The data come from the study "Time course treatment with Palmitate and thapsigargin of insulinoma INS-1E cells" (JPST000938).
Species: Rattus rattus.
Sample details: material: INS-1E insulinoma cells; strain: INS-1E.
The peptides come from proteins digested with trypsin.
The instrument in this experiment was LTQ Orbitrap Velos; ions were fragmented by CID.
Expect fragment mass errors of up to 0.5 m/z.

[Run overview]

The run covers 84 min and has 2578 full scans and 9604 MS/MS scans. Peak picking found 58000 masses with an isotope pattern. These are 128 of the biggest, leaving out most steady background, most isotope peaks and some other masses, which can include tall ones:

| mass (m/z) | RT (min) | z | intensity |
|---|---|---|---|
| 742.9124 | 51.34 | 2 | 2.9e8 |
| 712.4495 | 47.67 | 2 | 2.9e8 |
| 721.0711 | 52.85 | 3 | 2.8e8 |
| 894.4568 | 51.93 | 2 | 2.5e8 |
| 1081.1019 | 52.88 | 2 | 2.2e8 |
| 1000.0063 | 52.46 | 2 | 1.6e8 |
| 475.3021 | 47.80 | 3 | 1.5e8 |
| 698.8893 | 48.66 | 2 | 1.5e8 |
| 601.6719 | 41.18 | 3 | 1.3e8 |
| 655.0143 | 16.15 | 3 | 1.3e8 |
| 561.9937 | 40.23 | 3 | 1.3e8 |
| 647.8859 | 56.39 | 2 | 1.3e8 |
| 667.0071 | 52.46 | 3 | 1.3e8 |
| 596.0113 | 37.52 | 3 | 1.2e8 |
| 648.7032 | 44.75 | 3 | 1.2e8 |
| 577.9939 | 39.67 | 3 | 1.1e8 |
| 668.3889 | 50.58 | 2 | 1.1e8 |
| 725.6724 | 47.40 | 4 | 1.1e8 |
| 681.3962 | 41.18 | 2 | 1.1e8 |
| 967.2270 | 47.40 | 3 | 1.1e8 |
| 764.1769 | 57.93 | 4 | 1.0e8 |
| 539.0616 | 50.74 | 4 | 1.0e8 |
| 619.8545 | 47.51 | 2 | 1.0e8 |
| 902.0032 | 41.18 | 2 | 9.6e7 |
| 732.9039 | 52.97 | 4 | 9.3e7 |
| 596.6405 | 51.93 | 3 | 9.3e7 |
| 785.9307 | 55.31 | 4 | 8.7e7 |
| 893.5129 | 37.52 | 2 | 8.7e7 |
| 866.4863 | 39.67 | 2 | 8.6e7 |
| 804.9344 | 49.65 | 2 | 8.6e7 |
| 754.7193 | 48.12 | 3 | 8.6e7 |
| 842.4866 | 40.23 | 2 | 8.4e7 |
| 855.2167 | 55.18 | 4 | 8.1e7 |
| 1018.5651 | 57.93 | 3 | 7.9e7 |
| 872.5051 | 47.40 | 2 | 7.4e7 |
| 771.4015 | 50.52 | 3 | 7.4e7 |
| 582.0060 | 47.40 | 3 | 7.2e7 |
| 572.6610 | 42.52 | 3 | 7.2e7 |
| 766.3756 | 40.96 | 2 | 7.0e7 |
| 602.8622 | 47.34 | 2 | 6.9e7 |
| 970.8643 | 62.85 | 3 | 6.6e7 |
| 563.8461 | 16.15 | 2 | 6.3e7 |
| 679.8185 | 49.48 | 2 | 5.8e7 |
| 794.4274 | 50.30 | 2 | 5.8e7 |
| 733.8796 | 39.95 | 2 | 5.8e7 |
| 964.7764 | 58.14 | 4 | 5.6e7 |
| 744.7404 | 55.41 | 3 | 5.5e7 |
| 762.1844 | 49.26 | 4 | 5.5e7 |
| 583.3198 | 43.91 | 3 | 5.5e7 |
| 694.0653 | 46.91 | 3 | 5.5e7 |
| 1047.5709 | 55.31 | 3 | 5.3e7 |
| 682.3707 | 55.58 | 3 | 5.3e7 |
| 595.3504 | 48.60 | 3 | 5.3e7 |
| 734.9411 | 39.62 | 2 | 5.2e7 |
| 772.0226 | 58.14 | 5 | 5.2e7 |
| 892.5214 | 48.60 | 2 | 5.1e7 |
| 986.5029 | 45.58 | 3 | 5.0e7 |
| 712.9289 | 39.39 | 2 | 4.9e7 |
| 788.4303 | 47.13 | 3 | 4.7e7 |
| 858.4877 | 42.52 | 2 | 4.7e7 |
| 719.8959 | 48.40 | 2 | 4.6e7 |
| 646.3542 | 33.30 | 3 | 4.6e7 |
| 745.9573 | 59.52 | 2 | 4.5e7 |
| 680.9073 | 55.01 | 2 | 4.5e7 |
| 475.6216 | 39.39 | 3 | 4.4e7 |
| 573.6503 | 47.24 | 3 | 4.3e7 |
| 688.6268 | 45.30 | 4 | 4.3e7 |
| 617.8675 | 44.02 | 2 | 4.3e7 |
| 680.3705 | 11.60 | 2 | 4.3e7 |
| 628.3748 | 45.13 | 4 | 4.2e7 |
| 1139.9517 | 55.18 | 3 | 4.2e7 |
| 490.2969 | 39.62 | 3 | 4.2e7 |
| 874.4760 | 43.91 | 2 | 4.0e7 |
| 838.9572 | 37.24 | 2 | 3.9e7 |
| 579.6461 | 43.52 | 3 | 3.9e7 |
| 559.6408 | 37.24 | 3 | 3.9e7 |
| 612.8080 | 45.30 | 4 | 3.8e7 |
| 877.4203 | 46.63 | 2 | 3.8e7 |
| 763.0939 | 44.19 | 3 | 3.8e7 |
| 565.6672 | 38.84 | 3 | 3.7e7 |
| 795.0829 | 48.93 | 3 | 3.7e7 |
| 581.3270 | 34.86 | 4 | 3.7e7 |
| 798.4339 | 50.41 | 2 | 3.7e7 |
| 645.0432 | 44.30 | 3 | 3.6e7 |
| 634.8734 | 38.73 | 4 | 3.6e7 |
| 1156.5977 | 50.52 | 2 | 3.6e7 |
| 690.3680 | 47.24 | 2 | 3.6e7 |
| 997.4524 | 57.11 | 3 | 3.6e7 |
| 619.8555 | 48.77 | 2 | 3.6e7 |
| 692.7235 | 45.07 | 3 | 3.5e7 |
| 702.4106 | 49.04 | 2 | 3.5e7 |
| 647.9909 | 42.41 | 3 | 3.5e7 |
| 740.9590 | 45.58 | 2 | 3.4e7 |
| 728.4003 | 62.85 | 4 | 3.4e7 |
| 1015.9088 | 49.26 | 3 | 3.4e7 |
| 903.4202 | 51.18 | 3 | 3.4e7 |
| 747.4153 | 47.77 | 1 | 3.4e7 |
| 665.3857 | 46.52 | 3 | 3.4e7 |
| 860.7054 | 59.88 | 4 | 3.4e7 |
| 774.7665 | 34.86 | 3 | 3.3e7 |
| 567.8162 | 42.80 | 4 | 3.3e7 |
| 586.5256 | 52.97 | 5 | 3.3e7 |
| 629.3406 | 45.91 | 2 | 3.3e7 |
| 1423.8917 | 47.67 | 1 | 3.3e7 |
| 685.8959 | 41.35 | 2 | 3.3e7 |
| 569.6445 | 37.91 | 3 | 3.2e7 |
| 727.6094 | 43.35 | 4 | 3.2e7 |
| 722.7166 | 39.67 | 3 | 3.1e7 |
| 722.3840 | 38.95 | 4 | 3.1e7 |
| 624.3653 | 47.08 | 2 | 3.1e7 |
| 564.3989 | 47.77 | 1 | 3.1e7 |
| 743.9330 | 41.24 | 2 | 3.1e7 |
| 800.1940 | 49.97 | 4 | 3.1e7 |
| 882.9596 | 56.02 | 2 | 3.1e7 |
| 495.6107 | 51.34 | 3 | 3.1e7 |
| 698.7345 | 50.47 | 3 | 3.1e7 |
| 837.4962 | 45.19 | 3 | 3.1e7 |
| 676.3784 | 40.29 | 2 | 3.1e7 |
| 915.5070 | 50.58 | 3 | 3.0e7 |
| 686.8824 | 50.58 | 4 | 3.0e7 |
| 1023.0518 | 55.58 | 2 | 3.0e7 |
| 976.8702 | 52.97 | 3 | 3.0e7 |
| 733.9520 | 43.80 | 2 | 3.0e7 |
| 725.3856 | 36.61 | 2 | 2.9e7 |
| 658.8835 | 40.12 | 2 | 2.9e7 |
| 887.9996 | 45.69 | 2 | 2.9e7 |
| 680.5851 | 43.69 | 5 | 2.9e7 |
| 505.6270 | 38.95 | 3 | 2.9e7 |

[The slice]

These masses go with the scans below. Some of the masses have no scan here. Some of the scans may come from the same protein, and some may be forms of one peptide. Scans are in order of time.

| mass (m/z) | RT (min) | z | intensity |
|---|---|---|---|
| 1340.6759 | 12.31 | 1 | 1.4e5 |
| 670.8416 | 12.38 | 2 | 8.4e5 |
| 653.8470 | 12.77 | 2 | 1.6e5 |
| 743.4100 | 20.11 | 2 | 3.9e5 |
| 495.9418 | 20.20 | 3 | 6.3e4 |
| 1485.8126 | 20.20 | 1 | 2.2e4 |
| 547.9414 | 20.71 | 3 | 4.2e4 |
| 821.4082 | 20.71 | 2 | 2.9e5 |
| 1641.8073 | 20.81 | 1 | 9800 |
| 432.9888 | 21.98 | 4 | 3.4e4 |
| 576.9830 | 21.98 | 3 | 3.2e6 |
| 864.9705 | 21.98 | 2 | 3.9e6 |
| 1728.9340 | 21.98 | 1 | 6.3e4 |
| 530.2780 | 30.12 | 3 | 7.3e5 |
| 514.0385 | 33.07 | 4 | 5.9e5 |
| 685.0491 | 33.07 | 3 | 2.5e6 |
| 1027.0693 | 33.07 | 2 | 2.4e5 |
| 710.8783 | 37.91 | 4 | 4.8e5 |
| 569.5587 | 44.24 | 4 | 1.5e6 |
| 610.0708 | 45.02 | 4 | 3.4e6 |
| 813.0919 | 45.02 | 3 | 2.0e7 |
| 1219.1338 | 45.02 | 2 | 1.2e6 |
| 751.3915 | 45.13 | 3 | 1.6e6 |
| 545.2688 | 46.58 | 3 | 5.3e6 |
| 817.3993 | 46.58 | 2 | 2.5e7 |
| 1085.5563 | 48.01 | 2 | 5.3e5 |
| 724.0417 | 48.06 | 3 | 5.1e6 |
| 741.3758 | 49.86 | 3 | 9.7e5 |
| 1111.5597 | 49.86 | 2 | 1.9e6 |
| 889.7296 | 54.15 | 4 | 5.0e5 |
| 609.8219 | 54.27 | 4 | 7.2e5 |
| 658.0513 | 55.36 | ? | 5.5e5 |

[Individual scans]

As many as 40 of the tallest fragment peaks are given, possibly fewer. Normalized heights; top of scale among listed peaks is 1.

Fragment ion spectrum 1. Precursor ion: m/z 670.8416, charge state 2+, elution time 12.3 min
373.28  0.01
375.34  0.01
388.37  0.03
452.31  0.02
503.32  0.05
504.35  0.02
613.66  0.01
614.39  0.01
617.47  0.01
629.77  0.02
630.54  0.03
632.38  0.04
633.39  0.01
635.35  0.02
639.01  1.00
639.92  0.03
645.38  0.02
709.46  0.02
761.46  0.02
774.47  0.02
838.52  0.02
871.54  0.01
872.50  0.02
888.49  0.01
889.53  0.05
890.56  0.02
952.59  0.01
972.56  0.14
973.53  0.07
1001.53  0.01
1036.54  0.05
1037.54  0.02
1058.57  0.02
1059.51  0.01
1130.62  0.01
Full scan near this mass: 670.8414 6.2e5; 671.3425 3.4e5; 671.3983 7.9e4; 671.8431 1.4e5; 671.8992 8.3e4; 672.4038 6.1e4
Putative IDs:
1) (itraq8)-M(ox)QEENITR (fairly confident, 90%)
Protein: DNA-directed RNA polymerases I, II, and III subunit RPABC1 (Polr2e, B0BNE2, Rattus norvegicus)
Fragment annotation: y7 (889.53), y4 (503.32), y5 (632.38), y6 (761.46), y4 iso1 (504.35), y7 iso1 (890.56), y5 iso1 (633.39)

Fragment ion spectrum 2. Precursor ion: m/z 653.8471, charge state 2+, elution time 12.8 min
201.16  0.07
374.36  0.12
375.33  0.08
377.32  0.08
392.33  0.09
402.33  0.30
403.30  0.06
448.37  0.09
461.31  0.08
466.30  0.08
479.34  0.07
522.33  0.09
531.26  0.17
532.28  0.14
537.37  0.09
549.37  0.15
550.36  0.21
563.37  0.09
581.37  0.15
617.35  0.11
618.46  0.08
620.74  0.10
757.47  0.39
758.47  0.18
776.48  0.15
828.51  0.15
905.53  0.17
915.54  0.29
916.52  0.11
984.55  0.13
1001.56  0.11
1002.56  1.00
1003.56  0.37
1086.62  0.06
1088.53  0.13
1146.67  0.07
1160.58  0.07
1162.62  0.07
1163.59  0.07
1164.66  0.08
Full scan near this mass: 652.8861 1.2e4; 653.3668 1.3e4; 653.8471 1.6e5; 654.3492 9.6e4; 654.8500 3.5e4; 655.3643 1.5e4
Putative IDs:
1) (itraq8)-SSAPEEAGVR (confident, 99%)
Protein: C2CD2-like (C2cd2l, F7EUW3, Rattus norvegicus)
Fragment annotation: y7 (757.47), y4 (402.33), y9 (915.54), b3 (550.36), y5 (531.26), b6 (905.53), b5 (776.48), y8 (828.51), y9 iso1 (916.52), a3 (522.33), b1 (392.33), b2-H2O (461.31), b2 (479.34), y4 iso1 (403.30)

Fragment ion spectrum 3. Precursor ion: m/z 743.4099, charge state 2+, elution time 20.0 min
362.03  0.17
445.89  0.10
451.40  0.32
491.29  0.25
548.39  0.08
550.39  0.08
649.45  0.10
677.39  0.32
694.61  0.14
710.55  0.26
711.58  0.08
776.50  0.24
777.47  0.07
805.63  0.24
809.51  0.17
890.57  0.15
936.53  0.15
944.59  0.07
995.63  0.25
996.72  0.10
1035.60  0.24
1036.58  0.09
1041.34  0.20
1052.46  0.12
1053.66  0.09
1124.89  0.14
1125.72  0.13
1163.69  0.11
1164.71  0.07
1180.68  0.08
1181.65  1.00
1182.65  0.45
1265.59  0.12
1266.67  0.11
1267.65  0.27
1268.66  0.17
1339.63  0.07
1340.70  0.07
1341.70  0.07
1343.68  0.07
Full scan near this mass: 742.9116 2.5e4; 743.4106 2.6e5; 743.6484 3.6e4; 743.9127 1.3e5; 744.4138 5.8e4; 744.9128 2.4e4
Putative IDs:
1) (itraq8)-GEGEVC(cam)VK(itraq8) (confident, 99%)
Protein: Long-chain-fatty-acid--CoA ligase 1 (Acsl1, P18163, Rattus norvegicus)
Fragment annotation: b4 (677.39), y1 (451.40), y3 (710.55), y6 (995.63), b2 (491.29), b5 (776.50), b7 (1035.60), y4 (809.51), b6 (936.53), y6 iso1 (996.72), a4 (649.45), b7 iso1 (1036.58), y3 iso1 (711.58), y2 (550.39), b3 (548.39), b5 iso1 (777.47)

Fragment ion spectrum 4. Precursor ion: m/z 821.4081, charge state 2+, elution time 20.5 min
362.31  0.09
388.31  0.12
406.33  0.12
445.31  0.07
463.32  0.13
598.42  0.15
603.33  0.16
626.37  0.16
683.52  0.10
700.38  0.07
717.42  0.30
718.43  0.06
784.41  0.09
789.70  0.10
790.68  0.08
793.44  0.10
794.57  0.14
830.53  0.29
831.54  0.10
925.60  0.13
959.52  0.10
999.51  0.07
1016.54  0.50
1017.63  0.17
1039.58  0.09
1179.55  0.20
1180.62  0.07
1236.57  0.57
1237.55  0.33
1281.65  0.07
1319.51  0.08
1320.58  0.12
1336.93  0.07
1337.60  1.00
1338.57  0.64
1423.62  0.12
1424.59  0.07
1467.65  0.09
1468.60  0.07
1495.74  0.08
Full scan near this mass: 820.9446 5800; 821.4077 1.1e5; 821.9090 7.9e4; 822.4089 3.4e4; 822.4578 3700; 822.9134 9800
Putative IDs:
1) (itraq8)-TGYGEINGNAGER (confident, 99%)
Protein: Nuclear FMR1 interacting protein 2 (Nufip2, D3ZC82, Rattus norvegicus)
Fragment annotation: y12 (1236.57), y10 (1016.54), y12 iso1 (1237.55), y7 (717.42), y8 (830.53), y11 (1179.55), y10 iso1 (1017.63), y6 (603.33), b3 (626.37), a3 (598.42), b5-H2O (794.57), b6 (925.60), b2 (463.32), b1 (406.33), y8 iso1 (831.54), b4 (683.52), y9 (959.52), b7 (1039.58), a5 (784.41), b12 (1467.65), y7-NH3 (700.38), b2-H2O (445.31), b12 iso1 (1468.60), y11 iso1 (1180.62), y10-NH3 (999.51), b10 (1281.65), y7 iso1 (718.43)

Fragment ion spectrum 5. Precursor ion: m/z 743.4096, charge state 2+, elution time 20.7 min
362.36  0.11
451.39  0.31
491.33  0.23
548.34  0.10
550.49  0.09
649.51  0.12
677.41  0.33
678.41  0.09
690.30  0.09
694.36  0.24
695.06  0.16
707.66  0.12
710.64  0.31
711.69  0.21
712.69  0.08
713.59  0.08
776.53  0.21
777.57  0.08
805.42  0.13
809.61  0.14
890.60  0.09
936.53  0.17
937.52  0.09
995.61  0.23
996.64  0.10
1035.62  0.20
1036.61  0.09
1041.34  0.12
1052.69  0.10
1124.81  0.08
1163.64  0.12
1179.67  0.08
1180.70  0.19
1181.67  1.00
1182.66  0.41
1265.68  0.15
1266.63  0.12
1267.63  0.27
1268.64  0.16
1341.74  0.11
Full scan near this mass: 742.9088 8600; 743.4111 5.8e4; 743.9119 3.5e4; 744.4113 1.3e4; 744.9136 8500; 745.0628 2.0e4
The same precursor as scan 3. Recurring here: scan 3's b5, b6, b7, y1, y2, y3, y4 and y6.
Putative IDs:
1) (itraq8)-GEGEVC(cam)VK(itraq8) (confident, 99%)
Protein: Long-chain-fatty-acid--CoA ligase 1 (Acsl1, P18163, Rattus norvegicus)
Fragment annotation: b4 (677.41), y3 (710.64), y1 (451.39), b2 (491.33), y6 (995.61), b5 (776.53), b7 (1035.62), b6 (936.53), y4 (809.61), b1 (362.36), y6 iso1 (996.64), b3 (548.34), b7 iso1 (1036.61), y2 (550.49), b6 iso1 (937.52), b4 iso1 (678.41), y7 (1124.81), b5 iso1 (777.57)

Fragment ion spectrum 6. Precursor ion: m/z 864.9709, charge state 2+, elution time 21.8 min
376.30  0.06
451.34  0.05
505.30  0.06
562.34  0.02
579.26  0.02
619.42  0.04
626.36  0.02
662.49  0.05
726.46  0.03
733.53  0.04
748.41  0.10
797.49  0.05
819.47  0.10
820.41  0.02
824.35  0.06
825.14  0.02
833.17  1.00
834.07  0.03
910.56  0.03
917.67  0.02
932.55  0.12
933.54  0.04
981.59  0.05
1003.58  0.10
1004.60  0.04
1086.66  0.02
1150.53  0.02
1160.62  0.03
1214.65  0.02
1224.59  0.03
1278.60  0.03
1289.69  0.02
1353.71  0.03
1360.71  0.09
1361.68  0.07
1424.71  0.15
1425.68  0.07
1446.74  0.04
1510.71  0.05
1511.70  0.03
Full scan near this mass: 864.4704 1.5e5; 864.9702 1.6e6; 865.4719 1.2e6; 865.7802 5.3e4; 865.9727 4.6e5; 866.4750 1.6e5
Putative IDs:
1) (itraq8)-AENEALAM(ox)QK(itraq8) (confident, 99%)
Protein: B-cell receptor-associated protein (Bcap31, A0A0G2JXK2, Rattus norvegicus)
Fragment annotation: b6 (932.55), b5 (819.47), b4 (748.41), b7 (1003.58), b1 (376.30), b2 (505.30), y4 (797.49), y6 (981.59), y1 (451.34), b6 iso1 (933.54), b3 (619.42), b7 iso1 (1004.60), y5 (910.56), y3 (726.46), y9 (1353.71), y8 (1224.59), b9 (1278.60), b8 (1150.53), b5 iso1 (820.41), y2-NH3 (562.34)

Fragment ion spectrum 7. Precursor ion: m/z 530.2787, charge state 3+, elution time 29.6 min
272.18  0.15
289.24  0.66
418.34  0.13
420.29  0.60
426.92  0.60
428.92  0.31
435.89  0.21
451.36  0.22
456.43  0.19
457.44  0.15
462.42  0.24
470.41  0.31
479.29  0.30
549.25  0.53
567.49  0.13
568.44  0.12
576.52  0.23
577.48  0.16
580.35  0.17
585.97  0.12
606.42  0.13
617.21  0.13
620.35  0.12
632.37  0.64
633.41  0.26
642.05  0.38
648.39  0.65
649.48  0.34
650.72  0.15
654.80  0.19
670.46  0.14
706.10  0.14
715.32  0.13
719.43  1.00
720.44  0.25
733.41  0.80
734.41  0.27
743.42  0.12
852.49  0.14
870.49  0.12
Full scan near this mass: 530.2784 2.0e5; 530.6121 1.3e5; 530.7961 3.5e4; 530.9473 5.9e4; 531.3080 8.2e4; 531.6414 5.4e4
Putative IDs:
1) (itraq8)-DEVAHTLTENR (confident, 99%)
Protein: RAC-alpha serine/threonine-protein kinase (Akt1, P47196, Rattus norvegicus)
Fragment annotation: b4 (719.43), y6 (733.41), y2 (289.24), b3 (648.39), y5 (632.37), b1 (420.29), b2 (549.25), b9-H2O 2+ (642.05), b3 iso1 (649.48), b5 2+ (428.92), b6-H2O 2+ (470.41), b6 2+ (479.29), y6 iso1 (734.41), y5 iso1 (633.41), b4 iso1 (720.44), y8-H2O 2+ (462.42), y10-H2O 2+ (576.52), y7 2+ (435.89), y2-NH3 (272.18), y7-H2O (852.49), y3 (418.34), y7 (870.49), a3 (620.35)

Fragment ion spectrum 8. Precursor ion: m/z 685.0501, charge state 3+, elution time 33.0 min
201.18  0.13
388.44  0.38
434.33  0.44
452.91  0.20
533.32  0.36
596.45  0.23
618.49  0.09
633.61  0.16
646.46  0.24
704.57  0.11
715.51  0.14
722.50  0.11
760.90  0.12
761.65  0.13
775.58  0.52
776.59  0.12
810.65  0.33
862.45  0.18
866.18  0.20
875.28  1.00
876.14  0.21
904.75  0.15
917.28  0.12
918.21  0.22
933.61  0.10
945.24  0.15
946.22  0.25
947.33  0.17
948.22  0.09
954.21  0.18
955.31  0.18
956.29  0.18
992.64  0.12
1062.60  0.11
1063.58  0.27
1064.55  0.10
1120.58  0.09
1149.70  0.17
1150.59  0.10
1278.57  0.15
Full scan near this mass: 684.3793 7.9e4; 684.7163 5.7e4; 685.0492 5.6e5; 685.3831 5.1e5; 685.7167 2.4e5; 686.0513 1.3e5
Putative IDs:
1) (itraq8)-EVLSEASEEPAK(itraq8)R (confident, 99%)
Protein: URI1, prefoldin-like chaperone (Uri1, A0ABK0M3M5, Rattus norvegicus)
Fragment annotation: y4 (775.58), b1 (434.33), y4 2+ (388.44), b2 (533.32), y12 2+ (810.65), b3 (646.46), y8 2+ (596.45), y5 2+ (452.91), b5 (862.45), b8 (1149.70), b9 (1278.57), y5 (904.75), y11 2+ (760.90), y4 iso1 (776.59), y10 2+ (704.57), b8 iso1 (1150.59), b6 (933.61), a3 (618.49), y7 (1120.58)

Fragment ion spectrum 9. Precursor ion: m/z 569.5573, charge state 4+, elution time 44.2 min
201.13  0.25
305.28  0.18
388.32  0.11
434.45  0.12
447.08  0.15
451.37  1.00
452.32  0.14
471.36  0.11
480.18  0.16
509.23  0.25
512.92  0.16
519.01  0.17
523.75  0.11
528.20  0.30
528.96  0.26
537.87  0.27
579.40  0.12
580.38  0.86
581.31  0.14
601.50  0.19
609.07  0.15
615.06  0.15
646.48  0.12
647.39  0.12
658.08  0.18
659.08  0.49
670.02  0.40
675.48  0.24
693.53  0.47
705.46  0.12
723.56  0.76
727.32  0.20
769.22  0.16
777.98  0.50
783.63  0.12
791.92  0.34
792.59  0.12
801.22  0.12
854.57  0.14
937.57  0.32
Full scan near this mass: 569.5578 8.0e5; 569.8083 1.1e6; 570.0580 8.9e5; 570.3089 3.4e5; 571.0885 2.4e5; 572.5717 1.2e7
Putative IDs:
1) (ac)-AEK(itraq8)FDHLEEHLEK(itraq8) (confident, 99%)
Protein: Mediator of RNA polymerase II transcription subunit 10 (Med10, D4A7K6, Rattus norvegicus)
Fragment annotation: y1 (451.37), y2 (580.38), b9 2+ (723.56), b8 2+ (659.08), y3 (693.53), y8 2+ (670.02), b10 2+ (791.92), b5 (937.57), b6 2+ (537.87), b3 (675.48), y9 2+ (727.32), y7 2+ (601.50), b12 3+ (609.07), y8 3+ (447.08), y2 iso1 (581.31), y1 iso1 (452.32), a3 (647.39), y10 2+ (801.22)

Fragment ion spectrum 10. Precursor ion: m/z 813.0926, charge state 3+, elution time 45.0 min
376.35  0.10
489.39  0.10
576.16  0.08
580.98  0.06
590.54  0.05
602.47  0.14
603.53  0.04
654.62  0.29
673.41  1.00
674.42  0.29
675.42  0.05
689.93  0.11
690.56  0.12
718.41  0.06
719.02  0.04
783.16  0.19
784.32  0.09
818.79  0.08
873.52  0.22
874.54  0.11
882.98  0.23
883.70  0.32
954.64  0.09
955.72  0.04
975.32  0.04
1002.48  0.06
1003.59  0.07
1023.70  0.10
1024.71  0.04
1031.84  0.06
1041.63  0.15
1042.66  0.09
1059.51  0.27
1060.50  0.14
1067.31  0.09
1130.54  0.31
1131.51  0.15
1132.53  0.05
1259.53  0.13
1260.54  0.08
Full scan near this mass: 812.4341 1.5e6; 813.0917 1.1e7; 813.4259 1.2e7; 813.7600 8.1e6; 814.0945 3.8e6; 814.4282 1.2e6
Putative IDs:
1) (itraq8)-ALLAPLASHEAGEAEPGSQER (confident, 99%)
Protein: Kinesin light chain (Klc2, A0A8I5Y868, Rattus norvegicus)
Fragment annotation: y6 (673.41), y11 (1130.54), y6 iso1 (674.42), b10 2+ (654.62), y10 (1059.51), y17 2+ or b15 2+ (882.98), y8 (873.52), b13 2+ (783.16), y11 iso1 (1131.51), b8 (1041.63), b3 (602.47), y10 iso1 (1060.50), y12 (1259.53), b11 2+ or y13-H2O 2+ (689.93), y8 iso1 (874.54), b8-H2O (1023.70), b1 (376.35), b2 (489.39), b8 iso1 (1042.66), b7 (954.64), y5 (576.16), y12 iso1 (1260.54), b14 2+ (818.79), b18 2+ (1003.59), b12 2+ (718.41), y9 (1002.48), y20 2+ (1031.84), b3 iso1 (603.53), b8-H2O iso1 (1024.71), b7 iso1 (955.72), y19 2+ (975.32)

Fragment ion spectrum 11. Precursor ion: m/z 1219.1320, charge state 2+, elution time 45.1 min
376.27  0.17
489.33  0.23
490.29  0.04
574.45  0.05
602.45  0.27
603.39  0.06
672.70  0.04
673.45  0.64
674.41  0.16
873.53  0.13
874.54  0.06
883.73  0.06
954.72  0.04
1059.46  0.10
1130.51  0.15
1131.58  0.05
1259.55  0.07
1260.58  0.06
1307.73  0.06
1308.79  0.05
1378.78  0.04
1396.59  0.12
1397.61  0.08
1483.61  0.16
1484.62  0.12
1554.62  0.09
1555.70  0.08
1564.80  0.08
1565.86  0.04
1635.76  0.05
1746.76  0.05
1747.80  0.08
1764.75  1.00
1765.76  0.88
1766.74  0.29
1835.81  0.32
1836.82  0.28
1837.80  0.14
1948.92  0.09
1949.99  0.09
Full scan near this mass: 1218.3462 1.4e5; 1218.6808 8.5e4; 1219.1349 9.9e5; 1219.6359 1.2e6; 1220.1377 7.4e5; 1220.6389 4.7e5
The same neutral mass as scan 10, at another charge and at about the same time. The peaks in common include scan 10's b1, b2, b3, b7, y8, y10, y11 and y12.
Putative IDs:
1) (itraq8)-ALLAPLASHEAGEAEPGSQER (confident, 99%)
Protein: Kinesin light chain (Klc2, A0A8I5Y868, Rattus norvegicus)
Fragment annotation: y17 (1764.75), y17 iso1 (1765.76), b4 (673.45), y18 (1835.81), y18 iso1 (1836.82), b3 (602.45), b2 (489.33), b1 (376.27), b4 iso1 (674.41), y14 (1483.61), y11 (1130.51), y8 (873.53), y14 iso1 (1484.62), y13 (1396.59), y10 (1059.46), y15 (1554.62), y19 iso1 (1949.99), y19 (1948.92), y13 iso1 (1397.61), y15 iso1 (1555.70), b13 (1564.80), y17-NH3 (1747.80), y12 (1259.55), y12 iso1 (1260.58), b10 (1307.73), y8 iso1 (874.54), b3 iso1 (603.39), b6 (883.73), b14 (1635.76), y11 iso1 (1131.58), b10 iso1 (1308.79), a3 (574.45), y17-H2O (1746.76), b7 (954.72), b11 (1378.78), b13 iso1 (1565.86), b2 iso1 (490.29)

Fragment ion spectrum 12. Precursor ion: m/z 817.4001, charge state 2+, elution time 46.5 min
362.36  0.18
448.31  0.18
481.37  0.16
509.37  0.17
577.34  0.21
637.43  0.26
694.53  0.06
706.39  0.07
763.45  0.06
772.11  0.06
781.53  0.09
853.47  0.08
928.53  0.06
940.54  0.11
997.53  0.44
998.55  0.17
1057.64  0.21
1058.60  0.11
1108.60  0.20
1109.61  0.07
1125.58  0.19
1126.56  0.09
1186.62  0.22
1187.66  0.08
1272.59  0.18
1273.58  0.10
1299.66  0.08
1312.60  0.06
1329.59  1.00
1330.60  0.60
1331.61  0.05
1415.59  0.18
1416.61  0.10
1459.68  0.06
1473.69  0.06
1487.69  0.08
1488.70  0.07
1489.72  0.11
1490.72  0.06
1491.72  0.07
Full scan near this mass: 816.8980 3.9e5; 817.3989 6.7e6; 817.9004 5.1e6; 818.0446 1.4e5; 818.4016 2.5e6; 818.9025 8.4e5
Putative IDs:
1) (itraq8)-GFQGSFEELC(cam)R (confident, 99%)
Protein: Long-chain-fatty-acid--CoA ligase 1 (Acsl1, P18163, Rattus norvegicus)
Fragment annotation: y8 (997.53), b3 (637.43), b8 (1186.62), y4 (577.34), b7 (1057.64), y9-NH3 (1108.60), y9 (1125.58), y3 (448.31), b1 (362.36), y10 (1272.59), b2 (509.37), y8 iso1 (998.55), a2 (481.37), y7 (940.54), b7 iso1 (1058.60), y10 iso1 (1273.58), b5 (781.53), y9 iso1 (1126.56), b8 iso1 (1187.66), y6 (853.47), b9 (1299.66), y9-NH3 iso1 (1109.61), y5 (706.39), b4 (694.53), b6 (928.53), b5-H2O (763.45), b10 (1459.68)

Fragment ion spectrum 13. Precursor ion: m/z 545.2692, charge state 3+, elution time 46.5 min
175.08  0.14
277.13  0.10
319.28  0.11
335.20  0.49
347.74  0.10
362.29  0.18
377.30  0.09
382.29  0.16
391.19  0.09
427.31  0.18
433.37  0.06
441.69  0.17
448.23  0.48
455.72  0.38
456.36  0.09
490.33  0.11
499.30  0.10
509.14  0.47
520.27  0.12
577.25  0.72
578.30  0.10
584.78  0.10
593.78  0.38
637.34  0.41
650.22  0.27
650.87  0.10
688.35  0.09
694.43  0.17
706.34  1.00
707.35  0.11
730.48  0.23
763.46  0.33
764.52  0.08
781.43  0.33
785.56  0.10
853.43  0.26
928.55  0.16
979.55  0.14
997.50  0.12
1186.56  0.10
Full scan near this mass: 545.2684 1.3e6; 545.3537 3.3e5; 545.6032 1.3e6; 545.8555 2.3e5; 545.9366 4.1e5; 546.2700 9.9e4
The same neutral mass as scan 12, in a different charge state and at about the same time. Shared peaks include that scan's b5, b6, b8, y3, y4, y5, y6 and y8.
Putative IDs:
1) (itraq8)-GFQGSFEELC(cam)R (confident, 99%)
Protein: Long-chain-fatty-acid--CoA ligase 1 (Acsl1, P18163, Rattus norvegicus)
Fragment annotation: y5 (706.34), y4 (577.25), y2 (335.20), y3 (448.23), b3 (637.34), b8 2+ (593.78), b6-H2O 2+ (455.72), b5-H2O (763.46), b5 (781.43), b9 2+ (650.22), y6 (853.43), b10 2+ (730.48), b1 (362.29), y6 2+ (427.31), b4 (694.43), b6 (928.55), b5-H2O 2+ (382.29), y1 (175.08), y8 (997.50), b7-H2O 2+ (520.27), y8-H2O 2+ (490.33), b3 2+ (319.28), y5 iso1 (707.35), b8-H2O 2+ (584.78), y8 2+ (499.30), b4 2+ (347.74), b8 (1186.56), y4 iso1 (578.30), b5 2+ (391.19), y5-H2O (688.35), b5-H2O iso1 (764.52)

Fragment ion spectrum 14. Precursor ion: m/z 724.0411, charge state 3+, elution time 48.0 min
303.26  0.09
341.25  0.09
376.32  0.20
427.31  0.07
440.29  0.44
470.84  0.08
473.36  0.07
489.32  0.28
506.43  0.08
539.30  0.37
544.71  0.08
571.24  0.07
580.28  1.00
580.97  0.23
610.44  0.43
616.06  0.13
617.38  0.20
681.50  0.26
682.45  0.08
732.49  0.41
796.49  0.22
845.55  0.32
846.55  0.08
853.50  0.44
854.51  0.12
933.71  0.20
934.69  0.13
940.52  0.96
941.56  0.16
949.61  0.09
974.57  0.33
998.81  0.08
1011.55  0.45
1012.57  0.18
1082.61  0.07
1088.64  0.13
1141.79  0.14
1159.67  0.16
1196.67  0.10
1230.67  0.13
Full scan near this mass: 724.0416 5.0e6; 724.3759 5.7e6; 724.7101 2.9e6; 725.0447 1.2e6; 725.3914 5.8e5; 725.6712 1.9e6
Putative IDs:
1) (itraq8)-ALQDLENAASGDAAVHQR (confident, 99%)
Protein: Regulation of nuclear pre-mRNA domain-containing protein 1A (RGD1307374_predicted, A6J2K6, Rattus norvegicus)
Fragment annotation: y9 (940.52), y10 (1011.55), y8 (853.50), y3 (440.29), y5 (610.44), b4 (732.49), y4 (539.30), b6 (974.57), b5 (845.55), b2 (489.32), y6 (681.50), y7 (796.49), b3 (617.38), b1 (376.32), y10 iso1 (1012.57), y9 iso1 (941.56), b8 (1159.67), b7 (1088.64), b9 (1230.67), b9 2+ (616.06), y8 iso1 (854.51), y12 (1196.67), y2 (303.26), y6 2+ (341.25), y10 2+ (506.43), b17 2+ (998.81), y9 2+ (470.84), b5 iso1 (846.55), y6 iso1 (682.45), y8 2+ (427.31), y11 (1082.61)

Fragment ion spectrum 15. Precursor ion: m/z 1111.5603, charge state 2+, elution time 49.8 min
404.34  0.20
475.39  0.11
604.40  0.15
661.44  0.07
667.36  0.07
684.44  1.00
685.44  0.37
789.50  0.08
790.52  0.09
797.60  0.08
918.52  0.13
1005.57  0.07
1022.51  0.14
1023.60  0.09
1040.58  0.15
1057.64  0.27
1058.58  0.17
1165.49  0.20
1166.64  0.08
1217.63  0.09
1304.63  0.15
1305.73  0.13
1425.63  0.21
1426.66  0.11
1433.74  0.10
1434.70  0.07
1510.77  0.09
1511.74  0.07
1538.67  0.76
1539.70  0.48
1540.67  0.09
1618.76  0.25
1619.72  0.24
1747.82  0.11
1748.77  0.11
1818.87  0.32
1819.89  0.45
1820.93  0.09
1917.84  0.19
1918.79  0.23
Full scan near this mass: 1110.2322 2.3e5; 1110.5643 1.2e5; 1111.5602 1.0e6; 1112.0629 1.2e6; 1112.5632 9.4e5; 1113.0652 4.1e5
Putative IDs:
1) (itraq8)-VAEGQESC(cam)PYLPPFPAR (confident, 99%)
Protein: Large ribosomal subunit protein mL38 (Mrpl38, Q5PQN9, Rattus norvegicus)
Fragment annotation: y6 (684.44), b11 (1538.67), b11 iso1 (1539.70), y6 iso1 (685.44), y16 (1818.87), y9 (1057.64), y14 (1618.76), y14 iso1 (1619.72), b10 (1425.63), b1 (404.34), b8 (1165.49), y9 iso1 (1058.58), b3 (604.40), y9-NH3 (1040.58), y11 (1304.63), y11 iso1 (1305.73), b6 (918.52), y15 (1747.82), b2 (475.39), y15 iso1 (1748.77), b10 iso1 (1426.66), y12 (1433.74), y10 (1217.63), a11 (1510.77), b5 (789.50), y7 (797.60), b8 iso1 (1166.64), y12 iso1 (1434.70), b7 (1005.57), b4 (661.44), y6-NH3 (667.36)

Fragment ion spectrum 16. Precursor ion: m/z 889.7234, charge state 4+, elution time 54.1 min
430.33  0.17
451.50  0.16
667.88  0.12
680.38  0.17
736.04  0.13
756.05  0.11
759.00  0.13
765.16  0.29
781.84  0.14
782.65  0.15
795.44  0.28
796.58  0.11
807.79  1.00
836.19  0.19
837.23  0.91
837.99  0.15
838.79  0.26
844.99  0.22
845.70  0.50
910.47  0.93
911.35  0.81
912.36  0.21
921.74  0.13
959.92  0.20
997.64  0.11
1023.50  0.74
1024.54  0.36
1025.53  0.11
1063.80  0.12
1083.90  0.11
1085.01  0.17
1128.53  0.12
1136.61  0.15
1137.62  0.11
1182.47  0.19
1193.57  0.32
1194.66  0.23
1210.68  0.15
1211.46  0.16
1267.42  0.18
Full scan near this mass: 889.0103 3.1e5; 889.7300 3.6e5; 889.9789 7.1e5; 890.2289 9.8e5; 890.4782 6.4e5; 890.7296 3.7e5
Putative IDs:
1) (itraq8)-RQLAELNK(itraq8)NPVEGFSAGLIDDNDLYR (fairly confident, 90%)
Protein: Ubiquitin-conjugating enzyme E2 G1 (Ube2g1, P62255, Rattus norvegicus)
Fragment annotation: b17 3+ (807.79), y7 (910.47), y8 (1023.50), y8 iso1 (1024.54), y10 (1193.57), b15 3+ (765.16), y6 (795.44), b9 2+ (838.79), y10 iso1 (1194.66), b21 3+ (959.92), b16 2+ (1182.47), b18 2+ (1267.42), y5 (680.38), b17 2+ (1210.68), y9 (1136.61), b14 3+ (736.04), b6-H2O or b22 3+ (997.64), y9 iso1 (1137.62), y6 iso1 (796.58)

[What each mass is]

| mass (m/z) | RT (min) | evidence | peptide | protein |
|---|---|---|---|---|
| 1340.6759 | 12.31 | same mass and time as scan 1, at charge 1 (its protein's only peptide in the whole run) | (itraq8)-M(ox)QEENITR | Polr2e (rests on one peptide) |
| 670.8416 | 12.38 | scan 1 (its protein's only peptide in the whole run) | (itraq8)-M(ox)QEENITR | Polr2e (rests on one peptide) |
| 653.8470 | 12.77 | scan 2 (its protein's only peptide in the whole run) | (itraq8)-SSAPEEAGVR | C2cd2l (rests on one peptide) |
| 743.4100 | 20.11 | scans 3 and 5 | (itraq8)-GEGEVC(cam)VK(itraq8) | Acsl1 |
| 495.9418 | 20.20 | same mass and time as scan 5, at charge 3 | (itraq8)-GEGEVC(cam)VK(itraq8) | Acsl1 |
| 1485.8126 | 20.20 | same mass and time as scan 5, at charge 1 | (itraq8)-GEGEVC(cam)VK(itraq8) | Acsl1 |
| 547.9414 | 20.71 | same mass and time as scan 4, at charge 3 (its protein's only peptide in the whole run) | (itraq8)-TGYGEINGNAGER | Nufip2 (rests on one peptide) |
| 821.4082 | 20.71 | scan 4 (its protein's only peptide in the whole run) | (itraq8)-TGYGEINGNAGER | Nufip2 (rests on one peptide) |
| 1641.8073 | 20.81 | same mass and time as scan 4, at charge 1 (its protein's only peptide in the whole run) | (itraq8)-TGYGEINGNAGER | Nufip2 (rests on one peptide) |
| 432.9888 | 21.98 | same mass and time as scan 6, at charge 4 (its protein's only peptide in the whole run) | (itraq8)-AENEALAM(ox)QK(itraq8) | Bcap31 (rests on one peptide) |
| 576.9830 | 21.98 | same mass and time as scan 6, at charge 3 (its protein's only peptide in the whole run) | (itraq8)-AENEALAM(ox)QK(itraq8) | Bcap31 (rests on one peptide) |
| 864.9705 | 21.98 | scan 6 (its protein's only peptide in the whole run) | (itraq8)-AENEALAM(ox)QK(itraq8) | Bcap31 (rests on one peptide) |
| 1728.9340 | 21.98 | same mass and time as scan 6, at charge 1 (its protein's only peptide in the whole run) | (itraq8)-AENEALAM(ox)QK(itraq8) | Bcap31 (rests on one peptide) |
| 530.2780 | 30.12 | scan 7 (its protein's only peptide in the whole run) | (itraq8)-DEVAHTLTENR | Akt1 (rests on one peptide) |
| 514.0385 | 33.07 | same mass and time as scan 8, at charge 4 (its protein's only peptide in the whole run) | (itraq8)-EVLSEASEEPAK(itraq8)R | Uri1 (rests on one peptide) |
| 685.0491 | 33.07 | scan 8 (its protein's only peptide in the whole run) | (itraq8)-EVLSEASEEPAK(itraq8)R | Uri1 (rests on one peptide) |
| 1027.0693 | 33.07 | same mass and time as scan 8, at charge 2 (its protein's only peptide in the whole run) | (itraq8)-EVLSEASEEPAK(itraq8)R | Uri1 (rests on one peptide) |
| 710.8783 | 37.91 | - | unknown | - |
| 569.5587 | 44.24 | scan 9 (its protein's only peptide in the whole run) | (ac)-AEK(itraq8)FDHLEEHLEK(itraq8) | Med10 (rests on one peptide) |
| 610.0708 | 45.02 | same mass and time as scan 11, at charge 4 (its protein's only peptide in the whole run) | (itraq8)-ALLAPLASHEAGEAEPGSQER | Klc2 (rests on one peptide) |
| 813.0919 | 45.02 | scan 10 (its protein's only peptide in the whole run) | (itraq8)-ALLAPLASHEAGEAEPGSQER | Klc2 (rests on one peptide) |
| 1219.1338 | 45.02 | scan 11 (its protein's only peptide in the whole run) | (itraq8)-ALLAPLASHEAGEAEPGSQER | Klc2 (rests on one peptide) |
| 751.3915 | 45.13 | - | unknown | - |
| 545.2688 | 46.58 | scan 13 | (itraq8)-GFQGSFEELC(cam)R | Acsl1 |
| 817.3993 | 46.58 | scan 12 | (itraq8)-GFQGSFEELC(cam)R | Acsl1 |
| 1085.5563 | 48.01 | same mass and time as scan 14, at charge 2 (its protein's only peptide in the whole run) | (itraq8)-ALQDLENAASGDAAVHQR | Regulation of nuclear pre-mRNA domain-containing protein 1A (A6J2K6) (rests on one peptide) |
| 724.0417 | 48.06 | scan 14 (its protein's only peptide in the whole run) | (itraq8)-ALQDLENAASGDAAVHQR | Regulation of nuclear pre-mRNA domain-containing protein 1A (A6J2K6) (rests on one peptide) |
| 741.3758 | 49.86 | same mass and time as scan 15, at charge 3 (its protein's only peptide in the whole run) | (itraq8)-VAEGQESC(cam)PYLPPFPAR | Mrpl38 (rests on one peptide) |
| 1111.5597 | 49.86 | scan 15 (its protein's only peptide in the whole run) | (itraq8)-VAEGQESC(cam)PYLPPFPAR | Mrpl38 (rests on one peptide) |
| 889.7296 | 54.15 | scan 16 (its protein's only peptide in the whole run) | (itraq8)-RQLAELNK(itraq8)NPVEGFSAGLIDDNDLYR | Ube2g1 (rests on one peptide) |
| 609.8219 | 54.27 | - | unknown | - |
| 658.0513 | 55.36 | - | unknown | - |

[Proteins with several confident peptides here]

- Scans 3, 5, 12 and 13: 2 peptides of Long-chain-fatty-acid--CoA ligase 1 (Acsl1, P18163, Rattus norvegicus). These scans cover residues 505-512 and 617-627 of its 699 residues.